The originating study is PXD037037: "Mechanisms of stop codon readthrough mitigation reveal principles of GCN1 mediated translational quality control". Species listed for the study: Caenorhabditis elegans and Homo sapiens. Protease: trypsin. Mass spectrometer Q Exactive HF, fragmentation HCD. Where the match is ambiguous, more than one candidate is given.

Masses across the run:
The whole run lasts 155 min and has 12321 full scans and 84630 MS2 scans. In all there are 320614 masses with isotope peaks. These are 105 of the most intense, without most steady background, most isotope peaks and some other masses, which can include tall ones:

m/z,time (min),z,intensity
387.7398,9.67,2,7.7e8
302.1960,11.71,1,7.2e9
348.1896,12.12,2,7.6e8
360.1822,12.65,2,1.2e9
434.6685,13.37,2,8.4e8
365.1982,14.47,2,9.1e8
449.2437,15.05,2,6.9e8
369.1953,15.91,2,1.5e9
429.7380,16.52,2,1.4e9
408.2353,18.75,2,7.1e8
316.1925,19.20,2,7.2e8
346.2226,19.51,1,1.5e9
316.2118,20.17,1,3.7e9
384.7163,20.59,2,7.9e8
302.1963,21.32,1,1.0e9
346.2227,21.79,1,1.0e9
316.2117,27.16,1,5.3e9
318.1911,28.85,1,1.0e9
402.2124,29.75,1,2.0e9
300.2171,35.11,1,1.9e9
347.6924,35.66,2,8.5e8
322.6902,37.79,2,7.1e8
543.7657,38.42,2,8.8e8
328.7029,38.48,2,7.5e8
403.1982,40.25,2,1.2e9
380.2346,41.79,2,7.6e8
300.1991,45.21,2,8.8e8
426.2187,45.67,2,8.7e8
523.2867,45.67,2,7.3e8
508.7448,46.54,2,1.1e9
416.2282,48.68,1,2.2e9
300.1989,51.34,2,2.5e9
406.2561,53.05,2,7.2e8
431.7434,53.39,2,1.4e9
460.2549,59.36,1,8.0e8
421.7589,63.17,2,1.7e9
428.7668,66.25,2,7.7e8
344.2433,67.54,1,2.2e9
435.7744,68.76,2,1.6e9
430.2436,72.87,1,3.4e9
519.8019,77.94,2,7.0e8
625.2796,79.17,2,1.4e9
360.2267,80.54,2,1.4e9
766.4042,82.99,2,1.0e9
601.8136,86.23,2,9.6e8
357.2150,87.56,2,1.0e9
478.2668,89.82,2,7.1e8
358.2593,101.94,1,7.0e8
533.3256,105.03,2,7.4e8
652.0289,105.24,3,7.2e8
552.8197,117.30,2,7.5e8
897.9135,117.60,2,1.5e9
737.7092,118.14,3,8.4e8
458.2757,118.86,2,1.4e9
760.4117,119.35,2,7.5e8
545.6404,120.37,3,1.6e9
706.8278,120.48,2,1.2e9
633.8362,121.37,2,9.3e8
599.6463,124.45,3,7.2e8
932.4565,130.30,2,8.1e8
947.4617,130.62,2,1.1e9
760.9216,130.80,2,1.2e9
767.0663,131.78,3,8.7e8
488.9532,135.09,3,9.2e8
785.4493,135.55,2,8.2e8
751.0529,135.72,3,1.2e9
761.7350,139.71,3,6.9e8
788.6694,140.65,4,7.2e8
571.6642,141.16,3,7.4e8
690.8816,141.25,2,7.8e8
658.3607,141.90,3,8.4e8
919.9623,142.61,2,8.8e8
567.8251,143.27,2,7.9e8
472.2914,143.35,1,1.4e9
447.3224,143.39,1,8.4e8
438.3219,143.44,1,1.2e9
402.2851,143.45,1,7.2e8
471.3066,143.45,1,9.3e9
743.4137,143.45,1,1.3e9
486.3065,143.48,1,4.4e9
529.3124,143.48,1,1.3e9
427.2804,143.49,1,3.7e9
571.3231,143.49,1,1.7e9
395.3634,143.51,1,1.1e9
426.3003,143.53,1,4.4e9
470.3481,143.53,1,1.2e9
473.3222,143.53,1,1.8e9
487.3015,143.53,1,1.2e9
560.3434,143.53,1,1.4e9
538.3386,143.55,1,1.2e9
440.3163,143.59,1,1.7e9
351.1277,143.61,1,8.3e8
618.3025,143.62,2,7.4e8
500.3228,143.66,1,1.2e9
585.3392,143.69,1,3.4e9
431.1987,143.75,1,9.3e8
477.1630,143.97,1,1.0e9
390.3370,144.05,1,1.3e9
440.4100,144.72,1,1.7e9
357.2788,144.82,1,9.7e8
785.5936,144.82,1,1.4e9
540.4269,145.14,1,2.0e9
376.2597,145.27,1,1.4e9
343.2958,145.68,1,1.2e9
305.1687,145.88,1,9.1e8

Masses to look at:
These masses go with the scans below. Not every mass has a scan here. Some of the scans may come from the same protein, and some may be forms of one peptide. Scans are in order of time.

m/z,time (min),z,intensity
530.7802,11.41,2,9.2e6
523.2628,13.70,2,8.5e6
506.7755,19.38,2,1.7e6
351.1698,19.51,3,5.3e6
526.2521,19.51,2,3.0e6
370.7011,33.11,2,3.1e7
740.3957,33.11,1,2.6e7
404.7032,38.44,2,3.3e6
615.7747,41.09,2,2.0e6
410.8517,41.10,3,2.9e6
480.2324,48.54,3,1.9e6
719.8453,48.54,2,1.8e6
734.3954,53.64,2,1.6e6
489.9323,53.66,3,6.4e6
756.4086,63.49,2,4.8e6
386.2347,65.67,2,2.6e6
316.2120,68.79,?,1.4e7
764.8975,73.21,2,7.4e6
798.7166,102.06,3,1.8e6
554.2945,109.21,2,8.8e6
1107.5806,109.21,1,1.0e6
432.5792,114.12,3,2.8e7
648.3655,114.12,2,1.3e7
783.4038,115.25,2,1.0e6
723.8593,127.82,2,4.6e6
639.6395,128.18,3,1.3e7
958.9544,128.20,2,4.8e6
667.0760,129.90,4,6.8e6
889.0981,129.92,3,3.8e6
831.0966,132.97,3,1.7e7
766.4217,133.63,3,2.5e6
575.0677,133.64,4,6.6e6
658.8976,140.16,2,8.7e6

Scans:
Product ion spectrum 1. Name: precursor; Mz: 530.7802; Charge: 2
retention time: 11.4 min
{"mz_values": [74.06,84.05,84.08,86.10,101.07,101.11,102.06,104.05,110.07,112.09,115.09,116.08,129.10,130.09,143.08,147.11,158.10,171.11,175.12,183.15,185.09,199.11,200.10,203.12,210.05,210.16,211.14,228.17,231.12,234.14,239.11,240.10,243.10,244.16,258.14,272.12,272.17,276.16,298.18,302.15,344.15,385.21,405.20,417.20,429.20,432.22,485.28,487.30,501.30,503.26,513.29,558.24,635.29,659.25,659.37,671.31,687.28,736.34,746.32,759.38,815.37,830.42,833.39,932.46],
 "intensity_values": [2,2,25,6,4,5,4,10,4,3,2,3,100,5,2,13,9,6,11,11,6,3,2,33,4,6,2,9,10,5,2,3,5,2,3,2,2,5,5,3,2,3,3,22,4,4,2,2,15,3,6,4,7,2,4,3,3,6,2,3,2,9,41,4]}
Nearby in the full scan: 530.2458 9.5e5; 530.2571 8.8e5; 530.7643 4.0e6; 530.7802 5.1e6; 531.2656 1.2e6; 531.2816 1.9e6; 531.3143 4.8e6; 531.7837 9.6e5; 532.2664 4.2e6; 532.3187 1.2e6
Peak identities:
- 129.10: y1-H2O
- 833.39: y7
- 84.08: K-NH3 immonium
- 417.20: y7 2+
- 147.11: y1
- 228.17: b2
- 635.29: y5
- 736.34: y6
- 210.16: b2-H2O
- 130.09: y1-NH3
- 298.18: VPT internal
- 276.16: y2
- 101.11: a1
- 558.24: PTTEE internal
- 102.06: E immonium
- 429.20: PTTE internal
- 932.46: y8
- 258.14: y2-H2O
- 687.28: PTTEEE internal
- 405.20: y3
- 84.05: E-H2O immonium
- 211.14: b2-NH3
- 74.06: T immonium
Rank 1: KVPTTEEEK
Chance of being right: 99%
Source protein: Geranylgeranyl transferase type-2 subunit alpha (CELE_M57.2, Q9TYY0)

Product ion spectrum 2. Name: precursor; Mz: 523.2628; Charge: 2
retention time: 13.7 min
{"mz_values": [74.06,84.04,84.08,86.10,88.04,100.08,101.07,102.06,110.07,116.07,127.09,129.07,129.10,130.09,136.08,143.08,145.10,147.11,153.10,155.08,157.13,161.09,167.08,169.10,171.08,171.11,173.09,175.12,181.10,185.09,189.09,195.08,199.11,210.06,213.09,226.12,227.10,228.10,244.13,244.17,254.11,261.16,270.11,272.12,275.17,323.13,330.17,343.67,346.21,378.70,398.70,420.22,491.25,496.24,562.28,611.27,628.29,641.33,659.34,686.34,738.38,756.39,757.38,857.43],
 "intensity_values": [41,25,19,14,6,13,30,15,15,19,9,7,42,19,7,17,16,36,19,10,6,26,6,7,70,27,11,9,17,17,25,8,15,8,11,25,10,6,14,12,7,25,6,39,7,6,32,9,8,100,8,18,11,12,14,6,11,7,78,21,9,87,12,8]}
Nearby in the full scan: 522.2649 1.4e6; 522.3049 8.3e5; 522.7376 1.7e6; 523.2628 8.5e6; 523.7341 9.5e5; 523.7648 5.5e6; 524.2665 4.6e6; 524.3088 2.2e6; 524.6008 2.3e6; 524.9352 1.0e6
Peak identities:
- 378.70: y7 2+
- 756.39: y7
- 659.34: y6
- 171.08: b2-H2O
- 129.10: y1-H2O
- 74.06: T immonium
- 272.12: b3-H2O
- 147.11: y1
- 330.17: y6 2+
- 171.11: TP-CO internal
- 161.09: a2
- 189.09: b2
- 84.04: E-H2O immonium
- 261.16: y2
- 84.08: K-NH3 immonium
- 130.09: y1-NH3
- 420.22: y8-H2O 2+
- 181.10: TP-H2O internal
- 145.10: AT-CO internal
- 199.11: TP internal
- 102.06: E immonium
- 244.13: y2-NH3
- 562.28: y5
- 496.24: PPATE internal
- 491.25: y4
- 173.09: AT internal
- 155.08: AT-H2O internal
- 738.38: y7-H2O
- 857.43: y8
- 169.10: PA internal
- 641.33: y6-H2O
Rank 1: STTPPATENK
Chance of being right: 99%
Source protein: Nucleolar protein 16 (CELE_F49E2.5, A0A4V0IKJ7)

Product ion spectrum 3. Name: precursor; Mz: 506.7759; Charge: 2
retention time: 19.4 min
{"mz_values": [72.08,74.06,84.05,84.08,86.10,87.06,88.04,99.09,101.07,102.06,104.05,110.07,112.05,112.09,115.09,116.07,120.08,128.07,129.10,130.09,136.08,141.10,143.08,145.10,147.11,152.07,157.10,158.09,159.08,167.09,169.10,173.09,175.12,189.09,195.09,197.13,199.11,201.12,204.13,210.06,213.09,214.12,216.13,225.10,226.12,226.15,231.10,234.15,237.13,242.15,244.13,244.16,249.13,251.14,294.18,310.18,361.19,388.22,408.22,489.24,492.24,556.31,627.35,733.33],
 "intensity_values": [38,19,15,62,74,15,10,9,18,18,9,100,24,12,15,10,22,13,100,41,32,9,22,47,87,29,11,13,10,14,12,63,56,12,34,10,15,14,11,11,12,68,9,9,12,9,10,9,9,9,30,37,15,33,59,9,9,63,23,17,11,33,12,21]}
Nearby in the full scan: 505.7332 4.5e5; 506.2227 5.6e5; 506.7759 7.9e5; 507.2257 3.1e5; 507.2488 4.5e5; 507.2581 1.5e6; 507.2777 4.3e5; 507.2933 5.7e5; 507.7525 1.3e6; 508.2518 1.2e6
Peak identities:
- 129.10: y1-H2O
- 147.11: y1
- 214.12: AAA internal
- 173.09: b2
- 388.22: y4
- 84.08: K-NH3 immonium
- 145.10: a2
- 130.09: y1-NH3
- 556.31: y6
- 244.13: b3
- 74.06: a1
- 226.12: b3-H2O
- 627.35: y7
- 234.15: y2
- 216.13: a3
Rank 1: TAAAAAPAPGSK
Chance of being right: 99%
Source protein: Nucleolar protein 16 (CELE_F49E2.5, A0A4V0IKJ7)

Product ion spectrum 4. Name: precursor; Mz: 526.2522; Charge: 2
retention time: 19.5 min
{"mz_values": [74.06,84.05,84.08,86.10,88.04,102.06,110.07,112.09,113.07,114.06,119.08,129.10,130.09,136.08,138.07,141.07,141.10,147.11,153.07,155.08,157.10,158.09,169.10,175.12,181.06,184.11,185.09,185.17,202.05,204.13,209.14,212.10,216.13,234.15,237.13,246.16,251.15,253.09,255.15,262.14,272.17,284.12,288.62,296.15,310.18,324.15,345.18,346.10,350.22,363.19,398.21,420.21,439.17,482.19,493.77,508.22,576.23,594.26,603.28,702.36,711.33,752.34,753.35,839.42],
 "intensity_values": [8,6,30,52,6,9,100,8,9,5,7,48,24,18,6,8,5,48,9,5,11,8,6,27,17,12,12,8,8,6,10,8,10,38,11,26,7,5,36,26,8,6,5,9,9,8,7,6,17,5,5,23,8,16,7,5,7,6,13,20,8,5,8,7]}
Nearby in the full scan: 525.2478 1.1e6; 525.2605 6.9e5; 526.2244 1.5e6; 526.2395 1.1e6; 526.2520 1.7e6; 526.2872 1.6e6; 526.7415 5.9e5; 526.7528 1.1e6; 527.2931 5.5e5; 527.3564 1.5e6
Peak identities:
- 110.07: H immonium
- 86.10: L/I immonium
- 129.10: y1-H2O
- 147.11: y1
- 234.15: y2
- 84.08: K-NH3 immonium
- 130.09: y1-NH3
- 216.13: y2-H2O
- 102.06: E immonium
- 296.15: a2
- 711.33: y6-NH3
- 439.17: b3
- 324.15: b2
- 345.18: y3-H2O
- 576.23: b4
- 88.04: D immonium
- 84.05: E-H2O immonium
- 363.19: y3
- 288.62: b4 2+
Rank 1: HWDHLESK
Chance of being right: 99%
Source protein: Uncharacterized helicase C28H8.3 (C28H8.3, Q09475)
Likely interfering peptide: VLHVQNDAR, charge 2, m/z 526.29; its peaks: y1 175.12, y2 246.16, b3 350.22, y5 603.28, y6 702.36, y7 839.42

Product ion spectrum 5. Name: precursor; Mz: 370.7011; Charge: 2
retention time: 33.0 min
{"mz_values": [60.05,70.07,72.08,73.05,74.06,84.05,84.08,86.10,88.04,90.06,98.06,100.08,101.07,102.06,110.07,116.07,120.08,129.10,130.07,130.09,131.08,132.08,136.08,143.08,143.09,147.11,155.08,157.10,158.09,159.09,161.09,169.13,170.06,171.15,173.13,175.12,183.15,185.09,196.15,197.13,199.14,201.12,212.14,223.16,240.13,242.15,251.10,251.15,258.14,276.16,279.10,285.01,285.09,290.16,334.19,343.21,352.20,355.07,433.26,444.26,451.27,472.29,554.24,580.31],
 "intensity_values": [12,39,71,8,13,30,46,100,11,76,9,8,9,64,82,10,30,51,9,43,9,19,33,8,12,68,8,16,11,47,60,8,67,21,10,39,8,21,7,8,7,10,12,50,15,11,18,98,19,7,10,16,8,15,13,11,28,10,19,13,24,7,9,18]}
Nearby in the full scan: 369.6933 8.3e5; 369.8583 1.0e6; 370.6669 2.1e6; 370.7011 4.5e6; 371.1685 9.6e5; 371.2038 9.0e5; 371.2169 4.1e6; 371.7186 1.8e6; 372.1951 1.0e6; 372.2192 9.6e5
Peak identities:
- 86.10: L/I immonium
- 251.15: b2
- 110.07: H immonium
- 90.06: y1
- 72.08: V immonium
- 102.06: E immonium
- 161.09: y2
- 223.16: a2
- 84.05: E-H2O immonium
- 352.20: b3
- 451.27: b4
- 433.26: b4-H2O
- 580.31: b5
- 74.06: T immonium
- 334.19: b3-H2O
- 143.08: y2-H2O
Rank 1: HLTVEAA
Chance of being right: 95%
Source protein: Putative H/ACA ribonucleoprotein complex subunit 2-like protein (Y48A6B.3, Q9XXD4)

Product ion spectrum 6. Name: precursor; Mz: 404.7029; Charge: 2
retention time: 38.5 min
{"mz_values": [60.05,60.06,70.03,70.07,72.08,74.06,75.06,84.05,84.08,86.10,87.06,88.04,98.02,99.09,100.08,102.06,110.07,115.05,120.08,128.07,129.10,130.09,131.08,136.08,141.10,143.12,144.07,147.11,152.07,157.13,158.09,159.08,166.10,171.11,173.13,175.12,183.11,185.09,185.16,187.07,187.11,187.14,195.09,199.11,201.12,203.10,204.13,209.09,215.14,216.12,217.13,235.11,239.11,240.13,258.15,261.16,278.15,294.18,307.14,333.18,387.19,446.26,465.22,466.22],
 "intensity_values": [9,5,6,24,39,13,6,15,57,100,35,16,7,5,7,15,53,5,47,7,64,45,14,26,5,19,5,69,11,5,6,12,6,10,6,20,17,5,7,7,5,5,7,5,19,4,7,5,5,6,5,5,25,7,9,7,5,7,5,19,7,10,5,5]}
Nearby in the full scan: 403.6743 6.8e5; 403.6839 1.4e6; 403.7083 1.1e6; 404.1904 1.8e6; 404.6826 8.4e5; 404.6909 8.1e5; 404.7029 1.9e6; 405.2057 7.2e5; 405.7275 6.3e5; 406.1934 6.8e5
Peak identities: no ion series assigned
Rank 1: unidentified

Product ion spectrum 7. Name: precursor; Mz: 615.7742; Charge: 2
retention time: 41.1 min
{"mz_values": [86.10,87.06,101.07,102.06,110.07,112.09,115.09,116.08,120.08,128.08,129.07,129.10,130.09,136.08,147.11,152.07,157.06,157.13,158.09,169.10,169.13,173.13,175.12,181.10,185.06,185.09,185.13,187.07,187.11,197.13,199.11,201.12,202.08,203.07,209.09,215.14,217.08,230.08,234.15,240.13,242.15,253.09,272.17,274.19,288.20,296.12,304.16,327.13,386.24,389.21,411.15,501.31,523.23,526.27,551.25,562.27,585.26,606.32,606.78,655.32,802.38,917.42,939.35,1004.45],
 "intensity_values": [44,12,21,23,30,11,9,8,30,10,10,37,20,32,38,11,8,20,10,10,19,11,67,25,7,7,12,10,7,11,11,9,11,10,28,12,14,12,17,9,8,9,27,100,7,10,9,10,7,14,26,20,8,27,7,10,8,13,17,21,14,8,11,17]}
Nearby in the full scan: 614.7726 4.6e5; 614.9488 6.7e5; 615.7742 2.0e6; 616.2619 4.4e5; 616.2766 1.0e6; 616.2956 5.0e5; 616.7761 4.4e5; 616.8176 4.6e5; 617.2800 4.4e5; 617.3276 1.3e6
Peak identities:
- 274.19: y2
- 175.12: y1
- 110.07: H immonium
- 120.08: F immonium
- 209.09: b2-H2O
- 526.27: y4
- 411.15: b4-H2O
- 102.06: a1
- 655.32: y5
- 1004.45: y8
- 606.78: p-H2O 2+
- 389.21: y3
- 802.38: y6
- 939.35: b8-H2O
- 199.11: a2
- 112.09: R-NH3 immonium
- 158.09: y1-NH3
- 296.12: b3-H2O
- 203.07: SD internal
- 253.09: HD internal
- 917.42: y7
- 551.25: y9 2+
- 185.06: SD-H2O internal
- 185.09: PS internal
Rank 1: EPSDFEHDVR
Chance of being right: 99%
Source protein: Bromodomain-containing protein bet-1 (bet-1, Q95Y80)

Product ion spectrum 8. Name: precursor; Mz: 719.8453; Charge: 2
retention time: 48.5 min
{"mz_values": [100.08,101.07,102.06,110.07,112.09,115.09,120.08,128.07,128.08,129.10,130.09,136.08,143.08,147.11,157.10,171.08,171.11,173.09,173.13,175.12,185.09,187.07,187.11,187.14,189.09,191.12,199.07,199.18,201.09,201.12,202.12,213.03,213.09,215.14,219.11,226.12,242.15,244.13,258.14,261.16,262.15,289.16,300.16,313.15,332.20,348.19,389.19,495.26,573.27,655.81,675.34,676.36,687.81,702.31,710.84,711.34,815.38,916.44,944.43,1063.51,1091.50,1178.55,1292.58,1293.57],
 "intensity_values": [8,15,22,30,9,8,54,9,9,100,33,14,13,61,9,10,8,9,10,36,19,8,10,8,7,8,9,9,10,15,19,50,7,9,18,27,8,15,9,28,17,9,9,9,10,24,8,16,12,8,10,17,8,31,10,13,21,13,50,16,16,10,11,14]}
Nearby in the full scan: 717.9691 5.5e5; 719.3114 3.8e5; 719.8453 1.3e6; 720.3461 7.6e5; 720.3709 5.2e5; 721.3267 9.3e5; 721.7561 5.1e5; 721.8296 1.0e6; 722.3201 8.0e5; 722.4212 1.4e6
Peak identities:
- 129.10: y1-H2O
- 147.11: y1
- 120.08: F immonium
- 944.43: b8
- 130.09: y1-NH3
- 702.31: b6
- 261.16: y2
- 348.19: y3
- 102.06: E immonium
- 815.38: b7
- 1063.51: a9
- 495.26: y4
- 1091.50: b9
- 244.13: y2-NH3
- 711.34: p-NH3 2+
- 916.44: a8
- 573.27: b5
- 1292.58: b11
- 710.84: p-H2O 2+
- 1178.55: b10
- 112.09: R-NH3 immonium
Rank 1: RSEAEELEFSNK
Chance of being right: 99%
Source protein: Geranylgeranyl transferase type-2 subunit alpha (CELE_M57.2, Q9TYY0)

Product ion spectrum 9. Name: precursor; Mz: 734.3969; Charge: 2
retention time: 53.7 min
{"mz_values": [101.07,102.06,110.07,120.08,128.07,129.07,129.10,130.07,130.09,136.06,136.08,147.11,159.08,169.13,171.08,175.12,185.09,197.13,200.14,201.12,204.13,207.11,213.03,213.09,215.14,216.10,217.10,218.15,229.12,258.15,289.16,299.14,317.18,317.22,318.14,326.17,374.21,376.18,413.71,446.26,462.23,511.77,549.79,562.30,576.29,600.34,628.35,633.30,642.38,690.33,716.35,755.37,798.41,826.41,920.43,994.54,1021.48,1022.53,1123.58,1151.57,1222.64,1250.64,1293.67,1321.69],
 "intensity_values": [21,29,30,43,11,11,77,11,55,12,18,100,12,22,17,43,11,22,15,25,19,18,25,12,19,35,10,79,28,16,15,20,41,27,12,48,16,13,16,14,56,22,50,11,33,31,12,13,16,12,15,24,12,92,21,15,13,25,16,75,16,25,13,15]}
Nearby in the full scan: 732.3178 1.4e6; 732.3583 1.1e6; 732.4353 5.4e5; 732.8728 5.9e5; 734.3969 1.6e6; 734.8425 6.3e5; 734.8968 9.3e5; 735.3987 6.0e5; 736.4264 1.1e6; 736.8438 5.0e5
Peak identities:
- 147.11: y1
- 826.41: b8
- 218.15: y2
- 129.10: y1-H2O
- 1151.57: b11
- 462.23: b9 2+
- 130.09: y1-NH3
- 326.17: PVE internal
- 576.29: b11 2+
- 102.06: E immonium
- 229.12: EV internal
- 317.22: y3
- 1022.53: b10
- 201.12: y2-NH3
- 1250.64: b12
- 755.37: b7
- 197.13: PV internal
- 169.13: PV-CO internal
- 511.77: b10 2+
- 413.71: b8 2+
- 642.38: y6
- 1222.64: a12
- 1123.58: a11
- 200.14: y2-H2O
- 1321.69: b13
- 994.54: a10
- 446.26: y4
- 1293.67: a13
- 798.41: a8
- 628.35: y12 2+
- 213.09: b2
- 185.09: a2
Rank 1: PDRSEVAAPVEVAK
Chance of being right: 99%
Source protein: Nucleolar protein 16 (CELE_F49E2.5, A0A4V0IKJ7)

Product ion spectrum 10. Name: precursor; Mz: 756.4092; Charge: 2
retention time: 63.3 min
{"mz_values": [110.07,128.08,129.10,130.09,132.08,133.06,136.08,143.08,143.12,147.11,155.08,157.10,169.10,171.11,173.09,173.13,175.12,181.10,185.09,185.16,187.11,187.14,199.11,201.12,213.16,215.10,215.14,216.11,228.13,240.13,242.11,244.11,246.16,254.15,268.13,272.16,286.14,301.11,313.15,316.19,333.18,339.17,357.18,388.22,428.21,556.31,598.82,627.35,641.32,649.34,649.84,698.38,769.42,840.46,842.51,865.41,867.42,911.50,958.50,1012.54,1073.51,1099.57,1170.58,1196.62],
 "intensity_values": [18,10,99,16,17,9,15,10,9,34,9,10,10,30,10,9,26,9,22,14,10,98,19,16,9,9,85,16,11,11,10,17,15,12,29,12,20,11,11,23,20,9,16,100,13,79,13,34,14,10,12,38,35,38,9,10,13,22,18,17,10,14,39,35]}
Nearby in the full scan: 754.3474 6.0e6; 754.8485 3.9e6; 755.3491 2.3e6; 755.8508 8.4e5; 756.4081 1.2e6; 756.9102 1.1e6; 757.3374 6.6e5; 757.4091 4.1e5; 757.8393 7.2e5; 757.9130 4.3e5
Against scan 3, the neutral mass is about 499.27 Da heavier. Shared peaks include that scan's y1, y4, y6 and y7.
Peak identities:
- 388.22: y4
- 129.10: y1-H2O
- 187.14: a2
- 215.14: b2
- 556.31: y6
- 698.38: y8
- 840.46: y10
- 769.42: y9
- 1196.62: y14
- 627.35: y7
- 147.11: y1
- 171.11: TP-CO internal
- 316.19: b3
- 185.09: PS internal
- 911.50: y11
- 199.11: TP internal
- 1012.54: y12
- 130.09: y1-NH3
- 357.18: PSTA internal
- 1099.57: y13
- 598.82: y14 2+
- 428.21: PSTAA internal
- 649.84: y15 2+ isotope
- 313.15: APGS internal
- 240.13: AAP internal
- 242.11: PGS internal
- 157.10: PS-CO internal
- 649.34: y15 2+
- 173.09: TA internal
- 169.10: AP internal
- 143.08: AA internal
- 155.08: PG internal
- 181.10: TP-H2O internal
Rank 1: TITPSTAAAAAPAPGSK
Chance of being right: 99%
Source protein: Nucleolar protein 16 (CELE_F49E2.5, A0A4V0IKJ7)

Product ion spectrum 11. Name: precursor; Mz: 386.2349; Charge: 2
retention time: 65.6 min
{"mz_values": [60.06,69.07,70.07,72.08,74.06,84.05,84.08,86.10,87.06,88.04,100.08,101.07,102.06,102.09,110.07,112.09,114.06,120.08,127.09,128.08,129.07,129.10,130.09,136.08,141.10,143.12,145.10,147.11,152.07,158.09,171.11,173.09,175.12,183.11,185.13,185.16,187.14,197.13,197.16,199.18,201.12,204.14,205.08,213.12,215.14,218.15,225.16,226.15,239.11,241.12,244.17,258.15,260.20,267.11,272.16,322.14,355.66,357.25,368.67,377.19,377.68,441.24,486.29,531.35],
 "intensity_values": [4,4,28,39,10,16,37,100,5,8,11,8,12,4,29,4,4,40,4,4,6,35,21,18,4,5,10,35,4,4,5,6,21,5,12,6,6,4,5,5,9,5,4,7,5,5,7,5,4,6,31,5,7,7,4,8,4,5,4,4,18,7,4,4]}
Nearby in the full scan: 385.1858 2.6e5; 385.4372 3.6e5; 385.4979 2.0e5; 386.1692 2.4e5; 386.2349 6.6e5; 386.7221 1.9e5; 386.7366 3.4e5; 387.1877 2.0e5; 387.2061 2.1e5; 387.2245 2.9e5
Peak identities:
- 86.10: L/I immonium
- 84.08: K-NH3 immonium
- 129.10: y1-H2O
- 147.11: y1
- 244.17: y2
- 70.07: P immonium
- 130.09: y1-NH3
- 84.05: E-H2O immonium
- 102.06: E immonium
- 145.10: a2
- 74.06: T immonium
- 173.09: b2
- 226.15: y2-H2O
- 357.25: y3
- 486.29: y4
Rank 1: ATIELPK
Chance of being right: 95%
Source protein: Target of rapamycin complex subunit lst8 (mlst-8, P91040)

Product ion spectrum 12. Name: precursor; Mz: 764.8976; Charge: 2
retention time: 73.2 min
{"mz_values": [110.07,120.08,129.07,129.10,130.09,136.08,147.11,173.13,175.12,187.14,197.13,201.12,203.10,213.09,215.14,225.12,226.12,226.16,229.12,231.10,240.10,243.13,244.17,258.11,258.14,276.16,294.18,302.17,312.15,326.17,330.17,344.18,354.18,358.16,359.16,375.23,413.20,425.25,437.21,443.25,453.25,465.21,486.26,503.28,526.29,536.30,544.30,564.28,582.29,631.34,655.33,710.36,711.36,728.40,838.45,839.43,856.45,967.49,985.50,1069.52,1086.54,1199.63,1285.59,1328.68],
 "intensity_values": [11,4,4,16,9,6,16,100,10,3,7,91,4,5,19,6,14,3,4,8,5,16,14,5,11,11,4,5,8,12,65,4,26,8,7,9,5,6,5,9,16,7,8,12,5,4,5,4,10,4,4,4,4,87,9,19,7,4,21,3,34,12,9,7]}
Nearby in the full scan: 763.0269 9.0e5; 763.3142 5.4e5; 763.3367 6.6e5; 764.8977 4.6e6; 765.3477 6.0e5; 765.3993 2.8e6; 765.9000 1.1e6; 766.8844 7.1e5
Peak identities:
- 173.13: a2
- 201.12: b2
- 728.40: y6
- 330.17: b3
- 1086.54: y9
- 354.18: QPQ internal
- 985.50: y8
- 215.14: LT internal
- 839.43: y7-NH3
- 453.25: PQQV internal
- 129.10: y1-H2O
- 147.11: y1
- 243.13: LE internal
- 226.12: QP internal
- 1199.63: y10
- 326.17: ELT-H2O internal
- 503.28: y4
- 276.16: y2
- 258.14: y2-H2O
- 582.29: PQQVE internal
- 375.23: y3
- 130.09: y1-NH3
- 838.45: y7-H2O
- 443.25: b4
- 231.10: TE internal
- 312.15: b3-H2O
- 486.26: y4-NH3
- 197.13: LT-H2O internal
- 1328.68: y11
- 856.45: y7
- 359.16: TEQ internal
- 225.12: LE-H2O internal
- 526.29: b5-H2O
- 258.11: EQ internal
- 240.10: EQ-H2O internal
- 213.09: TE-H2O internal
- 302.17: a3
- 544.30: b5
- 229.12: VE internal
- 344.18: ELT internal
- 711.36: y6-NH3
- 203.10: TE-CO internal
- 967.49: y8-H2O
- 655.33: b6-H2O
- 631.34: y5
- 1069.52: y9-NH3
- 187.14: LT-CO internal
Rank 1: SLELTEQPQQVEK
Chance of being right: 99%
Source protein: Nucleolar protein 16 (CELE_F49E2.5, A0A4V0IKJ7)

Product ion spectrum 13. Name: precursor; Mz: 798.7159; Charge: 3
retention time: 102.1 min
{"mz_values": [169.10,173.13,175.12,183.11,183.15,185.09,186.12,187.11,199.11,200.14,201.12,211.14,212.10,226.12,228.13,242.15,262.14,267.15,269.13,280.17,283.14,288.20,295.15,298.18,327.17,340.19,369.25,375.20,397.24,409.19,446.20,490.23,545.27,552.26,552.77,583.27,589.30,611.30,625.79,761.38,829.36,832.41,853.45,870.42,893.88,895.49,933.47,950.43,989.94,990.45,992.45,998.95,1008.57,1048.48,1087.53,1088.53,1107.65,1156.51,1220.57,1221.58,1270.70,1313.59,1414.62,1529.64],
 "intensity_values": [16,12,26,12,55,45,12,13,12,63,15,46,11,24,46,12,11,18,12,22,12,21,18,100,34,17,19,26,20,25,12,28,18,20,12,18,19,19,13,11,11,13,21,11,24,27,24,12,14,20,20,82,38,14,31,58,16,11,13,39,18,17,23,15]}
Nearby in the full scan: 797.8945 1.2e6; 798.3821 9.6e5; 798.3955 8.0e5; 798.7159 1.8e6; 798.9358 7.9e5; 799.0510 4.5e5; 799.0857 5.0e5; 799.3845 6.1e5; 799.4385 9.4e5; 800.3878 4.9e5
Peak identities:
- 298.18: b3
- 998.95: y17 2+
- 185.09: b2
- 893.88: y15 2+
- 1414.62: y12
- 280.17: b3-H2O
- 397.24: b4
- 992.45: y8
- 369.25: a4
- 583.27: PIEQD internal
- 1313.59: y11
- 1048.48: y18 2+
- 989.94: y17-H2O 2+
- 950.43: y16 2+
- 262.14: y2
- 829.36: y14 2+
Rank 1: SPIVPIEQDTGTYGC(cam)LRDEDK with an M+1 precursor
Chance of being right: 99%
Source protein: Target of rapamycin complex subunit lst8 (mlst-8, P91040)

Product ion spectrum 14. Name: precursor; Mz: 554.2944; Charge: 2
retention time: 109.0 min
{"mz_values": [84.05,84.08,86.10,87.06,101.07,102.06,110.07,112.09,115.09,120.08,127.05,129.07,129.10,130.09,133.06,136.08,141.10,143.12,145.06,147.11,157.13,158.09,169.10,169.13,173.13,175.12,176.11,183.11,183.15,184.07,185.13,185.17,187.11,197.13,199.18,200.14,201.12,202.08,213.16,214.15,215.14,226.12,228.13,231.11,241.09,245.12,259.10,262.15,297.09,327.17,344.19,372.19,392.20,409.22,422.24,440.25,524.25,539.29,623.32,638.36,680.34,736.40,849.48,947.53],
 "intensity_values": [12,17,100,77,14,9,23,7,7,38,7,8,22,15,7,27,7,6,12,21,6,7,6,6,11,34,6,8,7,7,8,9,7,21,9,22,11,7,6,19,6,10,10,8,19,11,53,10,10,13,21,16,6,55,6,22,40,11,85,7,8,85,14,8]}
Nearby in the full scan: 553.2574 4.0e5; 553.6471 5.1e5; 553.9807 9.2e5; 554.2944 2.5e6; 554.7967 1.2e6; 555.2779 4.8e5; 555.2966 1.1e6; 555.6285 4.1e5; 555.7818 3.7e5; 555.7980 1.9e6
Peak identities:
- 86.10: L/I immonium
- 736.40: y6
- 623.32: y5
- 87.06: N immonium
- 409.22: y3
- 259.10: b3
- 524.25: y4
- 120.08: F immonium
- 175.12: y1
- 200.14: NL-CO internal
- 344.19: a4
- 241.09: b3-H2O
- 372.19: b4
- 849.48: y7
- 145.06: b2
- 245.12: y2-NH3
- 228.13: NL internal
- 262.15: y2
- 185.17: LV-CO internal
- 231.11: a3
- 184.07: SN-H2O internal
- 127.05: b2-H2O
- 158.09: y1-NH3
- 112.09: R-NH3 immonium
- 202.08: SN internal
- 213.16: LV internal
- 392.20: y3-NH3
Rank 1: GSNLLVDFSR
Chance of being right: 99%
Source protein: Uncharacterized helicase C28H8.3 (C28H8.3, Q09475)

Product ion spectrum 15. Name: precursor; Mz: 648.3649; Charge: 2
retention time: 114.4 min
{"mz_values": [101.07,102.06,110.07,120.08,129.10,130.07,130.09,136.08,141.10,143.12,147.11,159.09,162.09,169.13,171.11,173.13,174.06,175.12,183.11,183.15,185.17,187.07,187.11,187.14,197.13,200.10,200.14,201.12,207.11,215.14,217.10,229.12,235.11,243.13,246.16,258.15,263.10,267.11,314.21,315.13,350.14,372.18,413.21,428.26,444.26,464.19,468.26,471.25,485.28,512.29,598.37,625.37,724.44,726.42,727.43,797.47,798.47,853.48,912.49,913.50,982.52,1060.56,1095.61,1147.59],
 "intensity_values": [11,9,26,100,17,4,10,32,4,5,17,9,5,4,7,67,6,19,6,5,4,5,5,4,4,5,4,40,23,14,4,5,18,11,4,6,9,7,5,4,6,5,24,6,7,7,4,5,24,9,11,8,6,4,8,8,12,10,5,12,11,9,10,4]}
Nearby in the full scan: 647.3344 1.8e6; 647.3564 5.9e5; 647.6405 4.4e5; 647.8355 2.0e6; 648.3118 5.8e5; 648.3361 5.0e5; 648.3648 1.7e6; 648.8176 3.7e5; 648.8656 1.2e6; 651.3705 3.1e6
Peak identities:
- 173.13: a2
- 201.12: b2
- 110.07: H immonium
- 413.21: y3
- 147.11: y1
- 129.10: y1-H2O
- 982.52: y8
- 130.09: y1-NH3
- 853.48: y7
- 1095.61: y9
- 102.06: E immonium
- 512.29: y4
- 625.37: y5
- 183.11: b2-H2O
- 258.15: y2-H2O
- 314.21: b3
- 372.18: LEE internal
- 471.25: LEEV internal
Rank 1: SILEEVLVHEK
Chance of being right: 99%
Source protein: Mitochondrial import inner membrane translocase subunit Tim21 (CELE_F56B3.11, Q9TXR7)

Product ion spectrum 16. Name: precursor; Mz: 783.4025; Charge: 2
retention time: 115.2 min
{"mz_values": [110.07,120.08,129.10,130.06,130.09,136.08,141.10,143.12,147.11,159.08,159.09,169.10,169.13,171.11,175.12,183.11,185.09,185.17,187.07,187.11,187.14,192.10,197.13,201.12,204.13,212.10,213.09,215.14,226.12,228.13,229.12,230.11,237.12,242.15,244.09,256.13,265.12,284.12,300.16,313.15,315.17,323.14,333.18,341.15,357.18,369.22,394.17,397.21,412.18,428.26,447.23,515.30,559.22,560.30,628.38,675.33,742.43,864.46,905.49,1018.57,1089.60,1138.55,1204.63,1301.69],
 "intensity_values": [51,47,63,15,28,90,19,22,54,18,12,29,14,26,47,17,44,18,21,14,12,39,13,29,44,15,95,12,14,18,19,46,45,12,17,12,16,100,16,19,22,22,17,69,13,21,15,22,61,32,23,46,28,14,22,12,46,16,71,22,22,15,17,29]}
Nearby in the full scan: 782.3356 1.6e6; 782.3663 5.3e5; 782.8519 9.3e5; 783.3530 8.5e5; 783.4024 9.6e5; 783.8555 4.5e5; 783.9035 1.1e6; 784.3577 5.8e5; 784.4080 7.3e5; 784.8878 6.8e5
Peak identities:
- 284.12: PDA internal
- 136.08: Y immonium
- 905.49: y8
- 175.12: y1
- 515.30: y5
- 742.43: y7
- 237.12: a2
- 428.26: y4
- 1301.69: y12
- 397.21: PDAL internal
- 628.38: y6
- 1018.57: y9
- 315.17: NLS internal
- 1089.60: y10
- 1204.63: y11
- 300.16: DAL internal
- 265.12: b2
- 1138.55: b10
Rank 1: YTPDALYNLSPGVR
Chance of being right: 99%
Source protein: phenylalanine--tRNA ligase (fars-2, G5ECI8)

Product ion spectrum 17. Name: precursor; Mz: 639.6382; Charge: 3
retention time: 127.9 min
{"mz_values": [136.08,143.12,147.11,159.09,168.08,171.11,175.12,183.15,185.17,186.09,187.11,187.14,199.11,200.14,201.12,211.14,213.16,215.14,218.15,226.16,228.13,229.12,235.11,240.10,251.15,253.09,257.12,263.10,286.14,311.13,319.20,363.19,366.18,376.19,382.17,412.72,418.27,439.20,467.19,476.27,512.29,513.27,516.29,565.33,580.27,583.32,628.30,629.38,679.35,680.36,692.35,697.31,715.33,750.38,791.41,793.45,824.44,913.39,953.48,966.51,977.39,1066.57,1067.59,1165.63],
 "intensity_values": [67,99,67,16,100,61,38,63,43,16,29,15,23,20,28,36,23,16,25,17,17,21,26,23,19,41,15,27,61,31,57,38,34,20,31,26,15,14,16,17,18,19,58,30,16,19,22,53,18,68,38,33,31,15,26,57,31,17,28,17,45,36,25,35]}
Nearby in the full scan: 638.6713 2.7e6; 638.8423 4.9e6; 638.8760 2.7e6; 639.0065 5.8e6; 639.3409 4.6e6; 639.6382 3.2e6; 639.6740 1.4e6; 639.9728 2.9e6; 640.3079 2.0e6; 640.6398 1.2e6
Peak identities:
- 680.36: y6
- 147.11: y1
- 319.20: y3
- 793.45: y7
- 977.39: b9
- 697.31: b7-H2O
- 715.33: b7
- 565.33: y5
- 201.12: y2-NH3
- 218.15: y2
- 628.30: b6
- 200.14: y2-H2O
- 376.19: DFL internal
- 513.27: b5
- 913.39: b9-CH4SO
- 226.16: b2
- 418.27: y4
Rank 1: KPTADDSM(ox)DFLDFVTAK
Chance of being right: 99%
Source protein: Nucleolar protein 16 (CELE_F49E2.5, A0A4V0IKJ7)

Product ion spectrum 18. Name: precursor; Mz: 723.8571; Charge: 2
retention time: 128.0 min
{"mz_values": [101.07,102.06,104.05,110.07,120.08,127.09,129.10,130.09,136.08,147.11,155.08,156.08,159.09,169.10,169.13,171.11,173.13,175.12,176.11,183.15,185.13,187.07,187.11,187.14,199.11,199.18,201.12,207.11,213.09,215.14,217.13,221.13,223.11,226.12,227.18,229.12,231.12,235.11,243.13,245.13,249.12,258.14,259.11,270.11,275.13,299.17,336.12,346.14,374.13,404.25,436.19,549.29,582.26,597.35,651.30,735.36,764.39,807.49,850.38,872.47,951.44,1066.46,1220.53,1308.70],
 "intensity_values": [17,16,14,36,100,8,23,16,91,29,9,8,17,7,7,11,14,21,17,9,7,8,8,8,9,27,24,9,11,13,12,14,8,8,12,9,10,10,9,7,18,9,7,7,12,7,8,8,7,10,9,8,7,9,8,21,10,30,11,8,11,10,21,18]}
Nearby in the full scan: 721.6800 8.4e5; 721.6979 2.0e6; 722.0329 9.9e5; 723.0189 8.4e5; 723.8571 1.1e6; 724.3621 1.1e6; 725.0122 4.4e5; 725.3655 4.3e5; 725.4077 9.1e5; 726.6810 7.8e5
Peak identities:
- 199.18: a2
- 175.12: y1
- 735.36: y5
- 1220.53: y10
- 159.09: W immonium
- 227.18: b2
- 951.44: y7
- 850.38: y6
- 1066.46: y8
- 436.19: y3
- 549.29: y4
- 582.26: y9 2+
Rank 1: ILGPDTDWLTC(cam)R
Chance of being right: 99%
Source protein: Geranylgeranyl transferase type-2 subunit alpha (CELE_M57.2, Q9TYY0)

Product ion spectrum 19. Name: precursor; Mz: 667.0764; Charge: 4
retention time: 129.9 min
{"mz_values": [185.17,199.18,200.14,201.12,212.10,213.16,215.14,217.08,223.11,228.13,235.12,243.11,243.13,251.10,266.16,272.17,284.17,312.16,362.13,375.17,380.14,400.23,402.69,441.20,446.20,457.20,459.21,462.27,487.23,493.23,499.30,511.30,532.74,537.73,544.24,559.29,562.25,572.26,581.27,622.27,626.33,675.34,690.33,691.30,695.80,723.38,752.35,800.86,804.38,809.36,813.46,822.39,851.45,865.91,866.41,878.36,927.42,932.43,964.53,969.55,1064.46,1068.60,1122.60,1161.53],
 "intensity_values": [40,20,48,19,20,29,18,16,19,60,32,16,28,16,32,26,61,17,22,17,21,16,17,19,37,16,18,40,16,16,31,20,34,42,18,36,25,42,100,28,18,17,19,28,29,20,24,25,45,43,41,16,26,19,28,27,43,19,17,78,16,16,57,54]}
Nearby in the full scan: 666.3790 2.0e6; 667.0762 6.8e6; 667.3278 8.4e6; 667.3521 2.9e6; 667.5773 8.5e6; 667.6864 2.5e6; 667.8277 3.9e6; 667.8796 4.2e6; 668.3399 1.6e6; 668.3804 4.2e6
Peak identities:
- 581.27: y11 2+
- 284.17: y2
- 228.13: GAV internal
- 1161.53: y11
- 804.38: b7-H2O
- 809.36: y15 2+
- 927.42: y9
- 572.26: y11-H2O 2+
- 532.74: y10 2+
- 266.16: y2-H2O
- 695.80: y13 2+
- 622.27: b5
- 866.41: y16 2+ isotope
- 800.86: y15-NH3 2+
- 752.35: y14 2+
- 362.13: b3-H2O
- 380.14: b3
- 511.30: y5
- 223.11: a2
- 865.91: y16 2+
- 626.33: y6
- 459.21: SELE internal
- 493.23: b4
- 251.10: b2
- 822.39: b7
- 457.20: NIND internal
Rank 1: YSELELSILNINDPHGEDDGAVHK
Chance of being right: 99%
Source protein: Uncharacterized helicase C28H8.3 (C28H8.3, Q09475)
Likely interfering peptide: VLGTIQNFPAFK, charge 2, m/z 667.88; its peaks: b2 213.16, y4 462.27, y6 723.38, y8 964.53, y10 1122.60

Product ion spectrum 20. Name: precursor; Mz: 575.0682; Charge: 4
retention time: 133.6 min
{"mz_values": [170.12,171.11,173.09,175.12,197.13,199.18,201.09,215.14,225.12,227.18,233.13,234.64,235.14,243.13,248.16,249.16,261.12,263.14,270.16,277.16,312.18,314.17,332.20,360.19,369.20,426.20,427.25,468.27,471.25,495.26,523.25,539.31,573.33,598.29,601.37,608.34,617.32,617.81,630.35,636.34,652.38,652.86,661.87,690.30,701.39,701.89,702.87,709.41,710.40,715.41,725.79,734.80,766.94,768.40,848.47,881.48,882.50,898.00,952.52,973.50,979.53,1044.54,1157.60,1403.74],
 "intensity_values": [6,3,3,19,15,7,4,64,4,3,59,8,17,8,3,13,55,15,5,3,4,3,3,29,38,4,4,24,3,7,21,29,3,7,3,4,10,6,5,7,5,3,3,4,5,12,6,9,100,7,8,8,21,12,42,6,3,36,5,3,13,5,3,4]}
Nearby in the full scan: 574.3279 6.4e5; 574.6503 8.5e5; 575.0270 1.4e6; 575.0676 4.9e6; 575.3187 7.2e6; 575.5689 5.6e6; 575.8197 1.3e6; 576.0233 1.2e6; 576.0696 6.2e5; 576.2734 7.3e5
Peak identities:
- 710.40: y13 2+
- 215.14: a2
- 233.13: PY-CO internal
- 261.12: PY internal
- 848.47: y15 2+
- 369.20: y3
- 898.00: y16 2+
- 539.31: y5
- 360.19: PYV internal
- 468.27: y4
- 766.94: y14 2+
- 523.25: PYVY internal
- 175.12: y1
- 235.14: YV-CO internal
- 263.14: YV internal
- 249.16: YI-CO internal
- 979.53: y17 2+
- 701.89: y13-NH3 2+
- 709.41: y7
- 234.64: y4 2+
- 243.13: b2
- 598.29: PSREQ internal
- 636.34: PYVYI internal
- 1044.54: b9-H2O
- 701.39: y13-H2O 2+
- 270.16: y5 2+
- 225.12: b2-H2O
- 312.18: y2
- 426.20: YVY internal
- 661.87: y12 2+
- 277.16: YI internal
- 171.11: LG internal
Rank 1: EIPYVYIPSREQLGLAVGHR
Chance of being right: 99%
Source protein: Putative H/ACA ribonucleoprotein complex subunit 2-like protein (Y48A6B.3, Q9XXD4)

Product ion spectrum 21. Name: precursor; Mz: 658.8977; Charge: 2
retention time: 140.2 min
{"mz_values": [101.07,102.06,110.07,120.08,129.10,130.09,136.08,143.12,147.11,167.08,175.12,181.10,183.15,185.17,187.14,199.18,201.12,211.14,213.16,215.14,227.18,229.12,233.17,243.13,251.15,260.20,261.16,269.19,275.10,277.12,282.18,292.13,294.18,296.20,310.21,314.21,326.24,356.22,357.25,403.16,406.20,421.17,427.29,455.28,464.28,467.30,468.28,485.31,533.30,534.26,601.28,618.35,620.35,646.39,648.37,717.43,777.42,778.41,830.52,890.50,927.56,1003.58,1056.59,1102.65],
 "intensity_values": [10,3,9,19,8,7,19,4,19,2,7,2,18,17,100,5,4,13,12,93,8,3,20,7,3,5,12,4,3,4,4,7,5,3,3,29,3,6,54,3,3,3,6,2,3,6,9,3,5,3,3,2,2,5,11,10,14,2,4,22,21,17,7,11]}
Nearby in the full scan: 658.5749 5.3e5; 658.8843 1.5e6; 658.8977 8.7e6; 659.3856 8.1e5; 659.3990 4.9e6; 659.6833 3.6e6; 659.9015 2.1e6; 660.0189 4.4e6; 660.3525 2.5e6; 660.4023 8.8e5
Peak identities:
- 187.14: a2
- 215.14: b2
- 357.25: y3
- 314.21: b3
- 890.50: y7
- 136.08: Y immonium
- 147.11: y1
- 183.15: PI-CO internal
- 1003.58: y8
- 185.17: LV-CO internal
- 777.42: y6
- 211.14: PI internal
- 213.16: LV internal
- 648.37: y5
- 1102.65: y9
- 101.07: Q immonium
- 468.28: y4-NH3
- 129.10: y1-H2O
- 227.18: LL internal
- 243.13: LE internal
- 130.09: y1-NH3
- 292.13: YQ internal
- 427.29: b4
- 356.22: LLE internal
- 467.30: y4-H2O
- 199.18: LL-CO internal
- 260.20: y2
- 102.06: E immonium
- 326.24: LVL internal
- 403.16: EYQ-H2O internal
- 406.20: LEY internal
- 296.20: b3-H2O
- 421.17: EYQ internal
- 485.31: y4
- 534.26: LEYQ internal
- 455.28: VLLE internal
Rank 1: TLVLLEYQPIK
Chance of being right: 99%
Source protein: Geranylgeranyl transferase type-2 subunit alpha (CELE_M57.2, Q9TYY0)

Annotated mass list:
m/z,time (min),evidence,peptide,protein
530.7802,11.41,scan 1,KVPTTEEEK,Geranylgeranyl transferase type-2 subunit alpha (Q9TYY0)
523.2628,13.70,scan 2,STTPPATENK,Nucleolar protein 16 (A0A4V0IKJ7)
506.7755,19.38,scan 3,TAAAAAPAPGSK,Nucleolar protein 16 (A0A4V0IKJ7)
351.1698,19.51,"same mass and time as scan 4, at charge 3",HWDHLESK,C28H8.3
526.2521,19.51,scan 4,HWDHLESK,C28H8.3
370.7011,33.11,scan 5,HLTVEAA,Y48A6B.3
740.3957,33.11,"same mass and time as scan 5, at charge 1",HLTVEAA,Y48A6B.3
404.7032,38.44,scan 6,not assigned,-
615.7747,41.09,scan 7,EPSDFEHDVR,bet-1
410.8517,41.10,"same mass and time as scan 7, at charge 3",EPSDFEHDVR,bet-1
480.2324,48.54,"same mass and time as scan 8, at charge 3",RSEAEELEFSNK,Geranylgeranyl transferase type-2 subunit alpha (Q9TYY0)
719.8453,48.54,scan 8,RSEAEELEFSNK,Geranylgeranyl transferase type-2 subunit alpha (Q9TYY0)
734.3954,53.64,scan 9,PDRSEVAAPVEVAK,Nucleolar protein 16 (A0A4V0IKJ7)
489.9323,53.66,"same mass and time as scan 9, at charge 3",PDRSEVAAPVEVAK,Nucleolar protein 16 (A0A4V0IKJ7)
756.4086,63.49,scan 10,TITPSTAAAAAPAPGSK,Nucleolar protein 16 (A0A4V0IKJ7)
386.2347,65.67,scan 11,ATIELPK,mlst-8
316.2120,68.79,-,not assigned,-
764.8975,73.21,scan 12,SLELTEQPQQVEK,Nucleolar protein 16 (A0A4V0IKJ7)
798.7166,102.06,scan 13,SPIVPIEQDTGTYGC(cam)LRDEDK with an M+1 precursor,mlst-8
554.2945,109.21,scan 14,GSNLLVDFSR,C28H8.3
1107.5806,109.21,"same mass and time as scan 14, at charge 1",GSNLLVDFSR,C28H8.3
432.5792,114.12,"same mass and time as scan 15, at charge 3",SILEEVLVHEK,Mitochondrial import inner membrane translocase subunit Tim21 (Q9TXR7)
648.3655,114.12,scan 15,SILEEVLVHEK,Mitochondrial import inner membrane translocase subunit Tim21 (Q9TXR7)
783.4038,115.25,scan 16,YTPDALYNLSPGVR,fars-2
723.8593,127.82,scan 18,ILGPDTDWLTC(cam)R,Geranylgeranyl transferase type-2 subunit alpha (Q9TYY0)
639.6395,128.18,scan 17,KPTADDSM(ox)DFLDFVTAK,Nucleolar protein 16 (A0A4V0IKJ7)
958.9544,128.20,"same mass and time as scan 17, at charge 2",KPTADDSM(ox)DFLDFVTAK,Nucleolar protein 16 (A0A4V0IKJ7)
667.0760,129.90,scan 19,YSELELSILNINDPHGEDDGAVHK,C28H8.3
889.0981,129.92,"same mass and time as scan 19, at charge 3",YSELELSILNINDPHGEDDGAVHK,C28H8.3
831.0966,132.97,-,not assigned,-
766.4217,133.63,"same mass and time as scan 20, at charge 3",EIPYVYIPSREQLGLAVGHR,Y48A6B.3
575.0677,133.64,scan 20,EIPYVYIPSREQLGLAVGHR,Y48A6B.3
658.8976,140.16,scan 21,TLVLLEYQPIK,Geranylgeranyl transferase type-2 subunit alpha (Q9TYY0)

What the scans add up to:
- Scans 1, 8, 18 and 21: 4 peptides of Geranylgeranyl transferase type-2 subunit alpha (CELE_M57.2, Q9TYY0). These scans cover residues 6-14, 174-185, 398-408 and 452-463 of its 580 residues.
- Scans 2, 3, 9, 10, 12 and 17: 6 peptides of Nucleolar protein 16 (CELE_F49E2.5, A0A4V0IKJ7). These scans cover residues 57-69, 368-377, 448-478 and 938-954 of its 1316 residues.
- Scans 4, 14 and 19: 3 peptides of Uncharacterized helicase C28H8.3 (C28H8.3, Q09475). These scans cover residues 559-568, 712-719 and 978-1001 of its 1714 residues.
- Scans 5 and 20: 2 peptides of Putative H/ACA ribonucleoprotein complex subunit 2-like protein (Y48A6B.3, Q9XXD4). These scans cover residues 111-130 and 157-163 of its 163 residues.
- Scans 11 and 13: 2 peptides of Target of rapamycin complex subunit lst8 (mlst-8, P91040). These scans cover residues 117-123 and 257-277 of its 382 residues.